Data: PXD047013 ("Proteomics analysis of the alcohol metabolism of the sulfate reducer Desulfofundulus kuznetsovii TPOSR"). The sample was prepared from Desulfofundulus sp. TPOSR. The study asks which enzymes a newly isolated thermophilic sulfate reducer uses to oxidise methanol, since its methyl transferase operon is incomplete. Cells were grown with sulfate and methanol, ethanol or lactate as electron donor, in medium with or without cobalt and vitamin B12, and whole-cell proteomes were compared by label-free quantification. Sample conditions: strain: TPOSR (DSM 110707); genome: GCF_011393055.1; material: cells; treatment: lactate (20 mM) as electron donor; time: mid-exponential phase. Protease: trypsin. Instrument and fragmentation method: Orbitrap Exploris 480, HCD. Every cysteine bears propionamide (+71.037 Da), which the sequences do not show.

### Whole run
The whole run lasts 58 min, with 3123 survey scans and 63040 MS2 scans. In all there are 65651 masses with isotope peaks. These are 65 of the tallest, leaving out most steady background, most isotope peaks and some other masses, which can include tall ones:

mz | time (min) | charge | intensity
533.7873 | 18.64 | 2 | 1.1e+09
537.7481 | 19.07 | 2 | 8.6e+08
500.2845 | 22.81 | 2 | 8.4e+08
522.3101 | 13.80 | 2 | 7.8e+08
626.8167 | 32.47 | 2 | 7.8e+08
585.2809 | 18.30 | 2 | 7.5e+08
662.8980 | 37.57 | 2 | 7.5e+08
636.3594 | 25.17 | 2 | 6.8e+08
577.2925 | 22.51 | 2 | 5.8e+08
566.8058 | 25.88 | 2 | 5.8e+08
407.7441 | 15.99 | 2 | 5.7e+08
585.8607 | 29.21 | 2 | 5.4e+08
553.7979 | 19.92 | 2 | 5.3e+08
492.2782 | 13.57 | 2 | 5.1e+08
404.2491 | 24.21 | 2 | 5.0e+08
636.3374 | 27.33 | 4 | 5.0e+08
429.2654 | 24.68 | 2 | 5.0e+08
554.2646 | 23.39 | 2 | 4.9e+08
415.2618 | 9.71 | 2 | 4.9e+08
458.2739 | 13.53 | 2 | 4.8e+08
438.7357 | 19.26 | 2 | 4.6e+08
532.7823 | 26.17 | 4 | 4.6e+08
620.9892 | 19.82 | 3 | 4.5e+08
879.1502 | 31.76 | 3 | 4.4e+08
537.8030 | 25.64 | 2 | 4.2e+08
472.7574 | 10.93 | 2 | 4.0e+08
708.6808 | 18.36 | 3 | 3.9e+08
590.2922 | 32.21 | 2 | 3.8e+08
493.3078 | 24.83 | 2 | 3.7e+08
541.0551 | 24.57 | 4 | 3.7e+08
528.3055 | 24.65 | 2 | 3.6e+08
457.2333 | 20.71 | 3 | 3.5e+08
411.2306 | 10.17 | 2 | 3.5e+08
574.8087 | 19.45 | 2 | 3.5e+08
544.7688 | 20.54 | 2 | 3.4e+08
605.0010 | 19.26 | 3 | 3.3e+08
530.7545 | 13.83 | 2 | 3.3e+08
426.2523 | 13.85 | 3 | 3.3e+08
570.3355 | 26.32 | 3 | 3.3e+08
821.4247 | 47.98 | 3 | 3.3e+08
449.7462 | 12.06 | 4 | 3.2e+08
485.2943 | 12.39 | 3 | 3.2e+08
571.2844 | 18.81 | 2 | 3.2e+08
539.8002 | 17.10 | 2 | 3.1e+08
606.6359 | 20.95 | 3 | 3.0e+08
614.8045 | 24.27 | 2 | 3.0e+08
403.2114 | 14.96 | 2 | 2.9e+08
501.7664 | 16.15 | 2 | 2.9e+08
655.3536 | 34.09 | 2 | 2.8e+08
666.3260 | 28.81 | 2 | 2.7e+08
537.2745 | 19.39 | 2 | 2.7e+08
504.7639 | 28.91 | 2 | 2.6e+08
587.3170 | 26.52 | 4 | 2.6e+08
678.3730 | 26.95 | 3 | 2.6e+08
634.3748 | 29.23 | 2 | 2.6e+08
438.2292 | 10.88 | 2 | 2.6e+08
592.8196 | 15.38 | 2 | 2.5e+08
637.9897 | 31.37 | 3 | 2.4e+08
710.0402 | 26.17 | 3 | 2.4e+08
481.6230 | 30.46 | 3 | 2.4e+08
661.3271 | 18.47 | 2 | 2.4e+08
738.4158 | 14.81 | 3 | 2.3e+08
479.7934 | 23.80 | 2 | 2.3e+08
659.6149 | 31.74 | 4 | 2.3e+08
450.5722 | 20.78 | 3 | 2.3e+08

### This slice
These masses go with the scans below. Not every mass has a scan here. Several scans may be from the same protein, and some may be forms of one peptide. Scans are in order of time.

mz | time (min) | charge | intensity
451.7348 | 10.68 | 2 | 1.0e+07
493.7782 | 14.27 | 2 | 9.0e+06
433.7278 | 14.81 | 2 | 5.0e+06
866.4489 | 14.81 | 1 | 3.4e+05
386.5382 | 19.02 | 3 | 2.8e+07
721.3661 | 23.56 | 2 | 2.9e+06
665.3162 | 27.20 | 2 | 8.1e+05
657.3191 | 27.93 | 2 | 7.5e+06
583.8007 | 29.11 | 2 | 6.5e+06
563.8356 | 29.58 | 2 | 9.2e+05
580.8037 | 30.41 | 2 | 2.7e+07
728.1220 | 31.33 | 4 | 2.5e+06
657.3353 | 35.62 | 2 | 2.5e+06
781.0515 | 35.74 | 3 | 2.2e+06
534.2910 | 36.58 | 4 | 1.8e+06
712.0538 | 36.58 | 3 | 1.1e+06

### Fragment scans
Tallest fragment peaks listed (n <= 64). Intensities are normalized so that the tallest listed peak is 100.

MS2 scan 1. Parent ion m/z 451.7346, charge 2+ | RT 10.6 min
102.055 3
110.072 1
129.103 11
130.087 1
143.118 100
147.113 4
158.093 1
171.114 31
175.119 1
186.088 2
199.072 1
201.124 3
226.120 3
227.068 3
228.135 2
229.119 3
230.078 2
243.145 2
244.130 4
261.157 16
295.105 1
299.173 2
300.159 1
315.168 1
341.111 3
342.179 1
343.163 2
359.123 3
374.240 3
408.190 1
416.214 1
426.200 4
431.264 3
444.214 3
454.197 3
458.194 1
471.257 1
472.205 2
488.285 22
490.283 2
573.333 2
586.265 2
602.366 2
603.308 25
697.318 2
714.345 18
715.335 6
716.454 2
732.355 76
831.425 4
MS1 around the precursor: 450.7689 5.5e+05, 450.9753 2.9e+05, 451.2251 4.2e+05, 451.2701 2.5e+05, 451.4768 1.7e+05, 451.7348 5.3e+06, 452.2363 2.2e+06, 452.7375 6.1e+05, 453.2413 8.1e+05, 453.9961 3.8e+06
Rank 1: AVEDGGLNK [99%]
Source protein: 4Fe-4S dicluster domain-containing protein (GFC01_12465, A0A6N7ISM0, Desulfofundulus thermobenzoicus)
Ion assignments: 147.113 = y1 +K | 261.157 = y2 +N | 374.240 = y3 +L | 431.264 = y4 +G | 488.285 = y5 +G | 603.308 = y6 +D | 732.355 = y7 +E | 831.425 = y8 +V | 416.214 = y8²⁺ | 171.114 = b2 +AV | 300.159 = b3 +E | 472.205 = b5 +DG | 129.103 = y1-H2O | 130.087 = y1-NH3 | 243.145 = y2-H2O | 244.130 = y2-NH3 | 471.257 = y5-NH3 | 714.345 = y7-H2O | 715.335 = y7-NH3 | 454.197 = b5-H2O | 143.118 = a2 | 444.214 = a5 | 201.124 = VE-CO internal | 228.135 = LN internal | 229.119 = VE internal | 230.078 = DGG internal | 342.179 = GGLN internal | 343.163 = DGGL internal | 359.123 = EDGG internal | 102.055 = Imm-E

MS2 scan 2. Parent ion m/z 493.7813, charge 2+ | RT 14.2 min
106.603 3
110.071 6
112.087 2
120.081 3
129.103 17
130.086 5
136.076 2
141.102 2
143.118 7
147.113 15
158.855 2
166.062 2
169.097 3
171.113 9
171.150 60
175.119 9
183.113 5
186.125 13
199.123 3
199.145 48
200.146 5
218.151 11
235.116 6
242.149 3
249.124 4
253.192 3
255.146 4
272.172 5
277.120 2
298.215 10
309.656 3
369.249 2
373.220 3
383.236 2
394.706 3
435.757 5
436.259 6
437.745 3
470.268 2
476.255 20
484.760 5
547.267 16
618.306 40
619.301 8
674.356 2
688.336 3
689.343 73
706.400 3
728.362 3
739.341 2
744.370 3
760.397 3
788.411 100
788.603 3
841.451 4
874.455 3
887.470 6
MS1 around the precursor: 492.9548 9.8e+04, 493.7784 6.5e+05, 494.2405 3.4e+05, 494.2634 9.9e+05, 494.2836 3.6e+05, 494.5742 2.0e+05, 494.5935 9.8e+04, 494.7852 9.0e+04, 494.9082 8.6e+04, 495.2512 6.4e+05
Rank 1: VVVAACTPR [99%]
Source protein: 4Fe-4S dicluster domain-containing protein (GFC01_12465, A0A6N7ISM0, Desulfofundulus thermobenzoicus)
Ion assignments: 175.119 = y1 +R | 272.172 = y2 +P | 373.220 = y3 +T | 547.267 = y4 +C | 618.306 = y5 +A | 309.656 = y5²⁺ | 689.343 = y6 +A | 788.411 = y7 +V | 394.706 = y7²⁺ | 887.470 = y8 +V | 199.145 = b2 +VV | 298.215 = b3 +V | 369.249 = b4 +A | 255.146 = y2-NH3 | 171.150 = a2 | 143.118 = VA-CO internal | 171.113 = VA internal | 242.149 = VAA internal | 112.087 = Imm-R-NH3 | 200.146 = b2 13C

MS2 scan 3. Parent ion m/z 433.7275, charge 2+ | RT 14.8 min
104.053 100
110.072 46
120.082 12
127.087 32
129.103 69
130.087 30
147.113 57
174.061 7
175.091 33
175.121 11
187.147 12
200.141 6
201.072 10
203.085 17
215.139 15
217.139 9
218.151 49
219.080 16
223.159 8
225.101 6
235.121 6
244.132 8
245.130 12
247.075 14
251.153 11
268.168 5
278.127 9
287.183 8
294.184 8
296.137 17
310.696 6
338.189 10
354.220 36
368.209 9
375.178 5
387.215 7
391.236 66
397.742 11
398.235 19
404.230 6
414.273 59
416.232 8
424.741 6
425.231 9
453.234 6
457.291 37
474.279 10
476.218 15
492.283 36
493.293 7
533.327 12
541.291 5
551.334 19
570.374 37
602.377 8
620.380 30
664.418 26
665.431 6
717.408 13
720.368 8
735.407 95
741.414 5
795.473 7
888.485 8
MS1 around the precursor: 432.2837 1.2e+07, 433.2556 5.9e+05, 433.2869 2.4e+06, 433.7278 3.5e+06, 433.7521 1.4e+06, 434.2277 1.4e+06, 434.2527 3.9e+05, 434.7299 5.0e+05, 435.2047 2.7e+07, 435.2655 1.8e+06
Rank 1: MDKTPFK [99%]
Source protein: a variant or close relative of 4Fe-4S dicluster domain-containing protein (GFC01_12465, A0A6N7ISM0, Desulfofundulus thermobenzoicus)
Ion assignments: 147.113 = y1 +K | 294.184 = y2 +F | 391.236 = y3 +P | 492.283 = y4 +T | 620.380 = y5 +K | 310.696 = y5²⁺ | 735.407 = y6 +D | 368.209 = y6²⁺ | 247.075 = b2 +MD | 476.218 = b4 +KT | 129.103 = y1-H2O | 130.087 = y1-NH3 | 474.279 = y4-H2O | 602.377 = y5-H2O | 219.080 = a2 | 104.053 = Imm-M | 120.082 = Imm-F

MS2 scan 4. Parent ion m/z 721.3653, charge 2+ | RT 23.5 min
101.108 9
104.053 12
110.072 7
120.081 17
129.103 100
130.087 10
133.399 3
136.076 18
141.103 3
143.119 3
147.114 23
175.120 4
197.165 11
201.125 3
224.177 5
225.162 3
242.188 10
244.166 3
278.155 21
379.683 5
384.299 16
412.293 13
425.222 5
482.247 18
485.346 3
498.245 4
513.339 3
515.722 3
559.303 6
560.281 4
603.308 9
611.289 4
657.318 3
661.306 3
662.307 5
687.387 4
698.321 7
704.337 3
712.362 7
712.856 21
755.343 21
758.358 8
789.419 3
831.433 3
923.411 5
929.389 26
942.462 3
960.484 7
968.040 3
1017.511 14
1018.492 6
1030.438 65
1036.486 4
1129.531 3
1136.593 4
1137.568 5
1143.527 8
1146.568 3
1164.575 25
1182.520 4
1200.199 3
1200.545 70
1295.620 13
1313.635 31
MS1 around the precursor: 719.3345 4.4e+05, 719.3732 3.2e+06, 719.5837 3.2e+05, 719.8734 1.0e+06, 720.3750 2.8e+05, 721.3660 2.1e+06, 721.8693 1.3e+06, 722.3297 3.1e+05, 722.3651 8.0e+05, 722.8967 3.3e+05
Rank 1: KLGITCGSEGFMK [99%]
Source protein: a variant or close relative of 4Fe-4S dicluster domain-containing protein (GFC01_12465, A0A6N7ISM0, Desulfofundulus thermobenzoicus)
Ion assignments: 147.114 = y1 +K | 278.155 = y2 +M | 425.222 = y3 +F | 482.247 = y4 +G | 611.289 = y5 +E | 698.321 = y6 +S | 755.343 = y7 +G | 929.389 = y8 +C | 1030.438 = y9 +T | 515.722 = y9²⁺ | 1143.527 = y10 +I | 1200.545 = y11 +G | 1313.635 = y12 +L | 657.318 = y12²⁺ | 242.188 = b2 +KL | 412.293 = b4 +GI | 513.339 = b5 +T | 687.387 = b6 +C | 960.484 = b9 +GSE | 1017.511 = b10 +G | 1164.575 = b11 +F | 1295.620 = b12 +M | 129.103 = y1-H2O | 130.087 = y1-NH3 | 224.177 = b2-H2O | 225.162 = b2-NH3 | 1146.568 = b11-H2O | 101.108 = a1 | 384.299 = a4 | 485.346 = a5 | 712.362 = precursor-H2O²⁺ | 712.856 = precursor-NH3²⁺ | 104.053 = Imm-M | 120.081 = Imm-F

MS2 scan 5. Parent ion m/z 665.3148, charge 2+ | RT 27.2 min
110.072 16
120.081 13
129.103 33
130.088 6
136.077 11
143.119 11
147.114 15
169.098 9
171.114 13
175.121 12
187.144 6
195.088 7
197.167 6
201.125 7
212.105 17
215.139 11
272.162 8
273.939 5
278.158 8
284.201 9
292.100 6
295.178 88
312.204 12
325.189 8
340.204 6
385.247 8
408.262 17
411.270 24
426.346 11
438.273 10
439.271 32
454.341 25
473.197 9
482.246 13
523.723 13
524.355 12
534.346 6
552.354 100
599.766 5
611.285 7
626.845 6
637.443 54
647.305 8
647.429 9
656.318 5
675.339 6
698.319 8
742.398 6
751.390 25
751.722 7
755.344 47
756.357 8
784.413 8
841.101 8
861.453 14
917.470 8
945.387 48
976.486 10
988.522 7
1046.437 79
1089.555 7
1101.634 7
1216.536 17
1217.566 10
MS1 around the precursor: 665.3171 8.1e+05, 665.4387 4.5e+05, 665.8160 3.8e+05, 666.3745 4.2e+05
Rank 1: LGITCGSEGFM(ox)K [90%]
Source protein: a variant or close relative of 4Fe-4S dicluster domain-containing protein (GFC01_12465, A0A6N7ISM0, Desulfofundulus thermobenzoicus)
Ion assignments: 147.114 = y1 +K | 945.387 = y8 | 473.197 = y8²⁺ | 1046.437 = y9 +T | 523.723 = y9²⁺ | 1216.536 = y11 +GI | 171.114 = b2 +LG | 284.201 = b3 +I | 385.247 = b4 +T | 129.103 = y1-H2O | 130.088 = y1-NH3 | 599.766 = y11-H2O²⁺ | 143.119 = a2 | 656.318 = precursor-H2O²⁺ | 272.162 = GIT internal | 120.081 = Imm-F

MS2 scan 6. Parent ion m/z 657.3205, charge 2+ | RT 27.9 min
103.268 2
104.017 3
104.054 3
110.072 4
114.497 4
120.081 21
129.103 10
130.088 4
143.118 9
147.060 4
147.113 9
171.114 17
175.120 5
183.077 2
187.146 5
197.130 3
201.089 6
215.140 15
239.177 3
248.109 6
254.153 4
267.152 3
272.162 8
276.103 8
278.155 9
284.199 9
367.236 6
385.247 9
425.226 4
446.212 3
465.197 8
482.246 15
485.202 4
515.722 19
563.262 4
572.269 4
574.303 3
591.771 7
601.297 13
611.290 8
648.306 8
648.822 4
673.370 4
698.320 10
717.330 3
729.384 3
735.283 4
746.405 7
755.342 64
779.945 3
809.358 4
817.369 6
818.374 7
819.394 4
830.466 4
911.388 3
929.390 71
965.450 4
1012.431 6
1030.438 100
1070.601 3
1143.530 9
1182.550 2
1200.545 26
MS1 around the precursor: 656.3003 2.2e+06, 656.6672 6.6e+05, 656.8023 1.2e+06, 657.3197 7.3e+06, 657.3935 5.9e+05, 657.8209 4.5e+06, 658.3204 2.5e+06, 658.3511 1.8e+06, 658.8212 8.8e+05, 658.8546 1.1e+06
Compared with scan 5, this peptide measures about 15.99 Da lighter. The peaks in common include scan 5's b2, b3, b4 and y1. Moved by the same mass, divided by the ion's charge: scan 5's y8 to 929.390, y8²⁺ to 465.197, y9 to 1030.438, y9²⁺ to 515.722, y11 to 1200.545.
Rank 1: LGITCGSEGFMK [99%]
Source protein: a variant or close relative of 4Fe-4S dicluster domain-containing protein (GFC01_12465, A0A6N7ISM0, Desulfofundulus thermobenzoicus)
Ion assignments: 147.113 = y1 +K | 278.155 = y2 +M | 425.226 = y3 +F | 482.246 = y4 +G | 611.290 = y5 +E | 698.320 = y6 +S | 755.342 = y7 +G | 929.390 = y8 +C | 465.197 = y8²⁺ | 1030.438 = y9 +T | 515.722 = y9²⁺ | 1143.530 = y10 +I | 572.269 = y10²⁺ | 1200.545 = y11 +G | 171.114 = b2 +LG | 284.199 = b3 +I | 385.247 = b4 +T | 129.103 = y1-H2O | 130.088 = y1-NH3 | 911.388 = y8-H2O | 1012.431 = y9-H2O | 563.262 = y10-H2O²⁺ | 591.771 = y11-H2O²⁺ | 367.236 = b4-H2O | 143.118 = a2 | 187.146 = IT-CO internal | 197.130 = IT-H2O internal | 215.140 = IT internal | 248.109 = TC-CO internal | 254.153 = GIT-H2O internal | 272.162 = GIT internal | 276.103 = TC internal | 446.212 = GITC internal | 104.054 = Imm-M | 120.081 = Imm-F

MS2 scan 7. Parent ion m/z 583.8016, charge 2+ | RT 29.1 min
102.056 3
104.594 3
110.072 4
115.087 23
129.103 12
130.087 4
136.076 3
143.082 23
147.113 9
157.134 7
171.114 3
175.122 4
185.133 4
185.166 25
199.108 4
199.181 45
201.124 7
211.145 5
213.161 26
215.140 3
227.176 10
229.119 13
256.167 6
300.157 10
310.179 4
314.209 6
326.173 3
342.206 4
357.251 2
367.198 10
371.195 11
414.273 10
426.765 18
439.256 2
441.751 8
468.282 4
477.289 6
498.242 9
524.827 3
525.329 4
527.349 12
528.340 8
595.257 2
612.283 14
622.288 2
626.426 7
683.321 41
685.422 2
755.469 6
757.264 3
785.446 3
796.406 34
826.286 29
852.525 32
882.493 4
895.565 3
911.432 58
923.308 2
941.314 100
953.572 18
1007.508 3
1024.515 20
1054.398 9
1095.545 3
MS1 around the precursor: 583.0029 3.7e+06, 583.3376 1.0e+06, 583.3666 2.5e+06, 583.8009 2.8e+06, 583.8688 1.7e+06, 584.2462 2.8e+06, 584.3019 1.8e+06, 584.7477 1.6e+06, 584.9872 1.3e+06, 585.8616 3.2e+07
Rank 1: AALDLANMGYK [99%]
Source protein: 4Fe-4S dicluster domain-containing protein (GFC01_12465, A0A6N7ISM0, Desulfofundulus thermobenzoicus)
Ion assignments: 147.113 = y1 +K | 310.179 = y2 +Y | 367.198 = y3 +G | 498.242 = y4 +M | 612.283 = y5 +N | 683.321 = y6 +A | 796.406 = y7 +L | 911.432 = y8 +D | 1024.515 = y9 +L | 1095.545 = y10 +A | 143.082 = b2 +AA | 256.167 = b3 +L | 371.195 = b4 +D | 129.103 = y1-H2O | 130.087 = y1-NH3 | 595.257 = y5-NH3 | 115.087 = a2 | 300.157 = ALD internal | 342.206 = LDL internal | 136.076 = Imm-Y

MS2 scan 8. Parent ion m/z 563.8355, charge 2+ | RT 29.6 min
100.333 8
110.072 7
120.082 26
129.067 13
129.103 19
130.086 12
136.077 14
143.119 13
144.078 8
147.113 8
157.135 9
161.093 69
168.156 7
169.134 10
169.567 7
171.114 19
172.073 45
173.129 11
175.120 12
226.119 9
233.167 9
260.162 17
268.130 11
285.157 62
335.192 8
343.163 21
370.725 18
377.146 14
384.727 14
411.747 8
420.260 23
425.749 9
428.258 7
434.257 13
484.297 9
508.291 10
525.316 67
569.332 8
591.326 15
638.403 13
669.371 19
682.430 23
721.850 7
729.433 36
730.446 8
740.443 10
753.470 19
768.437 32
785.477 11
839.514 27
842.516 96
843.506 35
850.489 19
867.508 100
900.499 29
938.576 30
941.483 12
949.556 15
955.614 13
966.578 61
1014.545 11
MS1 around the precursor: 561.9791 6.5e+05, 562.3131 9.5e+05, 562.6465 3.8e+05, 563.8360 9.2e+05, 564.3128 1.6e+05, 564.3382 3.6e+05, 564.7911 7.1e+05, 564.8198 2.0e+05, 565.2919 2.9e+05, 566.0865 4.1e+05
Rank 1: NGLIDRVVVAA [99%]
Source protein: 4Fe-4S dicluster domain-containing protein (GFC01_12465, A0A6N7ISM0, Desulfofundulus thermobenzoicus)
Ion assignments: 161.093 = y2 +AA | 260.162 = y3 +V | 729.433 = y7 | 842.516 = y8 +I | 172.073 = b2 +NG | 285.157 = b3 +L | 669.371 = b6 +IDR | 335.192 = b6²⁺ | 768.437 = b7 +V | 384.727 = b7²⁺ | 867.508 = b8 +V | 434.257 = b8²⁺ | 966.578 = b9 +V | 938.576 = y9-NH3 | 268.130 = b3-NH3 | 850.489 = b8-NH3 | 425.749 = b8-NH3²⁺ | 949.556 = b9-NH3 | 144.078 = a2 | 740.443 = a7 | 839.514 = a8 | 143.119 = GL-CO internal | 171.114 = GL internal

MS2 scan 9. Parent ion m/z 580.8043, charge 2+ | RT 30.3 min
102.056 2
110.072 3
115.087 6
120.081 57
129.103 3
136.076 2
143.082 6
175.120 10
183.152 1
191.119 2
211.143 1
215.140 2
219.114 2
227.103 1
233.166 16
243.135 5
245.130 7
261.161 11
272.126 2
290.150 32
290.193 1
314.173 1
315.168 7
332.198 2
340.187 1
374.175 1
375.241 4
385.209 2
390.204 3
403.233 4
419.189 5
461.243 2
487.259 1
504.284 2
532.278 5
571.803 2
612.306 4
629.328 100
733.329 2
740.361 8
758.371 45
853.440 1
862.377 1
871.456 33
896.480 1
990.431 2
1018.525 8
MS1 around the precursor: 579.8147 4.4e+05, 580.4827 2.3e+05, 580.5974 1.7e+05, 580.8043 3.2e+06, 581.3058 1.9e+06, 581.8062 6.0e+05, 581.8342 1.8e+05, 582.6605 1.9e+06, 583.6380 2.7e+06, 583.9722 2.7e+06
Rank 1: AAFLEPLEDR [99%]
Source protein: a variant or close relative of 4Fe-4S dicluster domain-containing protein (GFC01_12465, A0A6N7ISM0, Desulfofundulus thermobenzoicus)
Ion assignments: 175.120 = y1 +R | 419.189 = y3 +ED | 315.168 = y5²⁺ +PL | 758.371 = y6 +E | 1018.525 = y8 +FL | 143.082 = b2 +AA | 290.150 = b3 +F | 403.233 = b4 +L | 532.278 = b5 +E | 629.328 = b6 +P | 871.456 = b8 +LE | 612.306 = y5-NH3 | 740.361 = y6-H2O | 853.440 = b8-H2O | 115.087 = a2 | 375.241 = a4 | 504.284 = a5 | 571.803 = precursor-H2O²⁺ | 191.119 = AF-CO internal | 211.143 = PL internal | 215.140 = LE-CO internal | 219.114 = AF internal | 227.103 = EP internal | 233.166 = FL-CO internal | 243.135 = LE internal | 261.161 = FL internal | 332.198 = AFL internal | 340.187 = LEP internal | 390.204 = FLE internal | 461.243 = AFLE internal | 487.259 = FLEP internal | 102.056 = Imm-E | 120.081 = Imm-F

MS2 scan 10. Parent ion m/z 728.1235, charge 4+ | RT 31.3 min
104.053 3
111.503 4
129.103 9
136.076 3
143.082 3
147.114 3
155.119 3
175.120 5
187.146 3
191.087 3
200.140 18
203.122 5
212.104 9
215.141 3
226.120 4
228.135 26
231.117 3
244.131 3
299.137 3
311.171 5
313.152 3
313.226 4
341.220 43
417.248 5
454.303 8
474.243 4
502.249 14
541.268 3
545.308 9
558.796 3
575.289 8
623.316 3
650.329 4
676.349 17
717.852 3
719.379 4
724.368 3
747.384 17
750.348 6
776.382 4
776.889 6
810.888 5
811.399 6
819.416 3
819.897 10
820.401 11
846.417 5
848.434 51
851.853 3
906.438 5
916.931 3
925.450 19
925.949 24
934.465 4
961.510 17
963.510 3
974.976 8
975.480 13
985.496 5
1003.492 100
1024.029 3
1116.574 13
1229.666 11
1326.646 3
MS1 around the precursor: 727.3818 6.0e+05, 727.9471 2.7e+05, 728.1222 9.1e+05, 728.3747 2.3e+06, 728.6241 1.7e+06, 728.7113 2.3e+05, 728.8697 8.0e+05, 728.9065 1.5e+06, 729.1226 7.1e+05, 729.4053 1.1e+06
Rank 1: VMDKTPFKEYSPQSPNVITAMQLER [99%]
Source protein: a variant or close relative of 4Fe-4S dicluster domain-containing protein (GFC01_12465, A0A6N7ISM0, Desulfofundulus thermobenzoicus)
Ion assignments: 175.120 = y1 +R | 417.248 = y3 +LE | 545.308 = y4 +Q | 676.349 = y5 +M | 747.384 = y6 +A | 848.434 = y7 +T | 961.510 = y8 +I | 231.117 = b2 +VM | 474.243 = b4 +DK | 575.289 = b5 +T | 819.416 = b7 +PF | 1326.646 = b11 | 776.382 = b13²⁺ +PQ | 819.897 = b14²⁺ +S | 925.450 = b16²⁺ +PN | 974.976 = b17²⁺ +V | 650.329 = b17³⁺ | 810.888 = b14-H2O²⁺ | 916.931 = b16-NH3²⁺ | 203.122 = a2 | 299.137 = SPN internal | 311.171 = PNV internal | 313.152 = SPQ internal | 623.316 = PQSPNV internal | 104.053 = Imm-M | 136.076 = Imm-Y | 776.889 = b13²⁺ 13C | 820.401 = b14²⁺ 13C | 925.949 = b16²⁺ 13C | 975.480 = b17²⁺ 13C

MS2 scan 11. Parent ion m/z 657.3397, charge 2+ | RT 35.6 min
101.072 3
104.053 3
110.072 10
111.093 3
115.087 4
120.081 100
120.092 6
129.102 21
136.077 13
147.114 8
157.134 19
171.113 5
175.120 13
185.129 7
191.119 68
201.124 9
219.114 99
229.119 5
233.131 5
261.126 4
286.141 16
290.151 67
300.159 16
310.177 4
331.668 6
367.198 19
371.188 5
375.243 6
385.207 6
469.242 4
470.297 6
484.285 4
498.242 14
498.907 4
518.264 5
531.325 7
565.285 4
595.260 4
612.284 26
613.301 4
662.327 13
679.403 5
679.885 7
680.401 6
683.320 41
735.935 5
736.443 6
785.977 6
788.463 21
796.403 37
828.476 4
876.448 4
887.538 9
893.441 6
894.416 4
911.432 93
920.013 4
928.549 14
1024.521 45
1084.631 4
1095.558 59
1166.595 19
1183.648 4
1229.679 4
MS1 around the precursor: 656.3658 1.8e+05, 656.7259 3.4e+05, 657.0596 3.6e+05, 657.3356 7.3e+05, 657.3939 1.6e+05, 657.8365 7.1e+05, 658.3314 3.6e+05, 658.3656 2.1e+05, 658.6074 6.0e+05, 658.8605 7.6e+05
Relative to scan 7, the neutral mass is about 147.08 Da heavier. Shared peaks include scan 7's y3, y4, y5, y6, y7, y8, y9 and y10. Moved by the same mass: that scan's b2 to 290.151 (b3 here), b4 to 518.264 (b5 here).
Rank 1: FAALDLANMGYK [90%]
Source protein: 4Fe-4S dicluster domain-containing protein (GFC01_12465, A0A6N7ISM0, Desulfofundulus thermobenzoicus)
Ion assignments: 147.114 = y1 +K | 310.177 = y2 +Y | 367.198 = y3 +G | 498.242 = y4 +M | 612.284 = y5 +N | 683.320 = y6 +A | 796.403 = y7 +L | 911.432 = y8 +D | 1024.521 = y9 +L | 1095.558 = y10 +A | 1166.595 = y11 +A | 219.114 = b2 +FA | 290.151 = b3 +A | 518.264 = b5 +LD | 129.102 = y1-H2O | 595.260 = y5-NH3 | 894.416 = y8-NH3 | 191.119 = a2 | 157.134 = AL-CO internal | 185.129 = AL internal | 201.124 = LD-CO internal | 229.119 = LD internal | 300.159 = ALD internal | 104.053 = Imm-M | 120.081 = Imm-F | 136.077 = Imm-Y

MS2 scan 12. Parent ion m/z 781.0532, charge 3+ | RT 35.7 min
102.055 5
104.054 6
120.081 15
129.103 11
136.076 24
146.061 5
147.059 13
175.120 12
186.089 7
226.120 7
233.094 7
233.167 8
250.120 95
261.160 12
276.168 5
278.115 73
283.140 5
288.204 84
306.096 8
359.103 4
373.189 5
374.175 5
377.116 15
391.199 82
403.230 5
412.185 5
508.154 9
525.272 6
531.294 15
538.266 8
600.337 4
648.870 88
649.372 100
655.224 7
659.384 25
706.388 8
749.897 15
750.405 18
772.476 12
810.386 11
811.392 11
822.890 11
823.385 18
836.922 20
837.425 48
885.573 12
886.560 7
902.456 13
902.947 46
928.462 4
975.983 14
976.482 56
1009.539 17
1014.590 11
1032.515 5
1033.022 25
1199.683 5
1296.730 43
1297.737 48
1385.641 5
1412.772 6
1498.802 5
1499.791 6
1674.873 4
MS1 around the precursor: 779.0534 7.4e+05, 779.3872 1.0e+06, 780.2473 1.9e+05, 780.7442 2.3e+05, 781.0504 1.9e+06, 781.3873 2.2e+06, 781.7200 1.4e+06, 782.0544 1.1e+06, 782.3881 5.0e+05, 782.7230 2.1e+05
Rank 1: NYLFMCSDPGQELIKQDIR [99%]
Source protein: 4Fe-4S dicluster domain-containing protein (GFC01_12465, A0A6N7ISM0, Desulfofundulus thermobenzoicus)
Ion assignments: 175.120 = y1 +R | 288.204 = y2 +I | 403.230 = y3 +D | 531.294 = y4 +Q | 659.384 = y5 +K | 772.476 = y6 +I | 1014.590 = y8 +EL | 1199.683 = y10 +GQ | 600.337 = y10²⁺ | 1296.730 = y11 +P | 648.870 = y11²⁺ | 706.388 = y12²⁺ +D | 1498.802 = y13 +S | 749.897 = y13²⁺ | 836.922 = y14²⁺ +C | 902.456 = y15²⁺ +M | 975.983 = y16²⁺ +F | 1032.515 = y17²⁺ +L | 278.115 = b2 +NY | 391.199 = b3 +L | 538.266 = b4 +F | 373.189 = b3-H2O | 374.175 = b3-NH3 | 250.120 = a2 | 186.089 = GQ internal | 233.167 = LF-CO internal | 261.160 = LF internal | 283.140 = PGQ internal | 306.096 = MC internal | 359.103 = CSD-H2O internal | 377.116 = CSD internal | 412.185 = PGQE internal | 508.154 = MCSD internal | 525.272 = PGQEL internal | 102.055 = Imm-E | 104.054 = Imm-M | 120.081 = Imm-F | 136.076 = Imm-Y | 649.372 = y11²⁺ 13C | 750.405 = y13²⁺ 13C | 1297.737 = y11 13C

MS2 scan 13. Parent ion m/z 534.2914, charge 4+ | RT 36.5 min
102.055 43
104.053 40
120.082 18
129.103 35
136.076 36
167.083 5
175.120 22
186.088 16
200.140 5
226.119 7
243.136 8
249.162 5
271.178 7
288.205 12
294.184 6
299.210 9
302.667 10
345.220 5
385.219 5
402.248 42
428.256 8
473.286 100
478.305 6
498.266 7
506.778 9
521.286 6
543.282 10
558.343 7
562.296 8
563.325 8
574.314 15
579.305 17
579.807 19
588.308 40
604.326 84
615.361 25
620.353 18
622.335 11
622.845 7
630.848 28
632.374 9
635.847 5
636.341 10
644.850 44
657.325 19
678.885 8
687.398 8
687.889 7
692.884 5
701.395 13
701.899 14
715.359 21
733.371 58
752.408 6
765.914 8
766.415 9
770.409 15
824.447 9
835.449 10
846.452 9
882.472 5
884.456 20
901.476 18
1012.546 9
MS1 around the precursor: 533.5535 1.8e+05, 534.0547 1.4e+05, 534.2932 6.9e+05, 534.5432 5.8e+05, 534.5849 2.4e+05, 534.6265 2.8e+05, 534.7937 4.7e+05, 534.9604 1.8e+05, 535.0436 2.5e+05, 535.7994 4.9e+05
Rank 1: KAVEDGGLNKYLLEMANIR [99%]
Source protein: 4Fe-4S dicluster domain-containing protein (GFC01_12465, A0A6N7ISM0, Desulfofundulus thermobenzoicus)
Ion assignments: 175.120 = y1 +R | 288.205 = y2 +I | 402.248 = y3 +N | 473.286 = y4 +A | 604.326 = y5 +M | 302.667 = y5²⁺ | 733.371 = y6 +E | 846.452 = y7 +L | 200.140 = b2 +KA | 299.210 = b3 +V | 428.256 = b4 +E | 543.282 = b5 +D | 657.325 = b7 +GG | 770.409 = b8 +L | 884.456 = b9 +N | 1012.546 = b10 +K | 506.778 = b10²⁺ | 588.308 = b11²⁺ +Y | 644.850 = b12²⁺ +L | 701.395 = b13²⁺ +L | 765.914 = b14²⁺ +E | 271.178 = y2-NH3 | 385.219 = y3-NH3 | 715.359 = y6-H2O | 498.266 = b10-NH3²⁺ | 579.305 = b11-H2O²⁺ | 635.847 = b12-H2O²⁺ | 636.341 = b12-NH3²⁺ | 692.884 = b13-NH3²⁺ | 186.088 = AN internal | 243.136 = LE internal | 102.055 = Imm-E | 104.053 = Imm-M | 136.076 = Imm-Y | 579.807 = b11-H2O²⁺ 13C | 701.899 = b13²⁺ 13C | 766.415 = b14²⁺ 13C
Further peaks fit a co-eluting peptide: HGGIVGVFGYGGGVIGR, charge 3, m/z 534.63; its peaks: 521.286 = b6 | 558.343 = y6 | 615.361 = y7 | 620.353 = b7 | 824.447 = b9 | 835.449 = y9

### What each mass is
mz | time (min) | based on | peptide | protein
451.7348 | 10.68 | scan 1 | AVEDGGLNK | 4Fe-4S dicluster domain-containing protein (A0A6N7ISM0)
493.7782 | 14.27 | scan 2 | VVVAACTPR | 4Fe-4S dicluster domain-containing protein (A0A6N7ISM0)
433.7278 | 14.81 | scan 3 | MDKTPFK | a variant or close relative of 4Fe-4S dicluster domain-containing protein (A0A6N7ISM0)
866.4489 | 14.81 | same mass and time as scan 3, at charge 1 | MDKTPFK | a variant or close relative of 4Fe-4S dicluster domain-containing protein (A0A6N7ISM0)
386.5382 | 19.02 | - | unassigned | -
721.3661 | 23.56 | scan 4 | KLGITCGSEGFMK | a variant or close relative of 4Fe-4S dicluster domain-containing protein (A0A6N7ISM0)
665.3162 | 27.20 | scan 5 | LGITCGSEGFM(ox)K | a variant or close relative of 4Fe-4S dicluster domain-containing protein (A0A6N7ISM0)
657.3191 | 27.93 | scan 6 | LGITCGSEGFMK | a variant or close relative of 4Fe-4S dicluster domain-containing protein (A0A6N7ISM0)
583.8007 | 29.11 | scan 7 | AALDLANMGYK | 4Fe-4S dicluster domain-containing protein (A0A6N7ISM0)
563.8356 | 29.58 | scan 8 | NGLIDRVVVAA | 4Fe-4S dicluster domain-containing protein (A0A6N7ISM0)
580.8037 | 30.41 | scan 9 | AAFLEPLEDR | a variant or close relative of 4Fe-4S dicluster domain-containing protein (A0A6N7ISM0)
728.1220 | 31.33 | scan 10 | VMDKTPFKEYSPQSPNVITAMQLER | a variant or close relative of 4Fe-4S dicluster domain-containing protein (A0A6N7ISM0)
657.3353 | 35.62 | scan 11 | FAALDLANMGYK | 4Fe-4S dicluster domain-containing protein (A0A6N7ISM0)
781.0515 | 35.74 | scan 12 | NYLFMCSDPGQELIKQDIR | 4Fe-4S dicluster domain-containing protein (A0A6N7ISM0)
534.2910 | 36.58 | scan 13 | KAVEDGGLNKYLLEMANIR | 4Fe-4S dicluster domain-containing protein (A0A6N7ISM0)
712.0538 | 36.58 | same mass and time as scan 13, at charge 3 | KAVEDGGLNKYLLEMANIR | 4Fe-4S dicluster domain-containing protein (A0A6N7ISM0)

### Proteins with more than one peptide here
- Scans 1, 2, 3, 4, 5, 6, 7, 8, 9, 10, 11, 12 and 13: 12 peptides of 4Fe-4S dicluster domain-containing protein (GFC01_12465, A0A6N7ISM0, Desulfofundulus thermobenzoicus) or of its close relatives.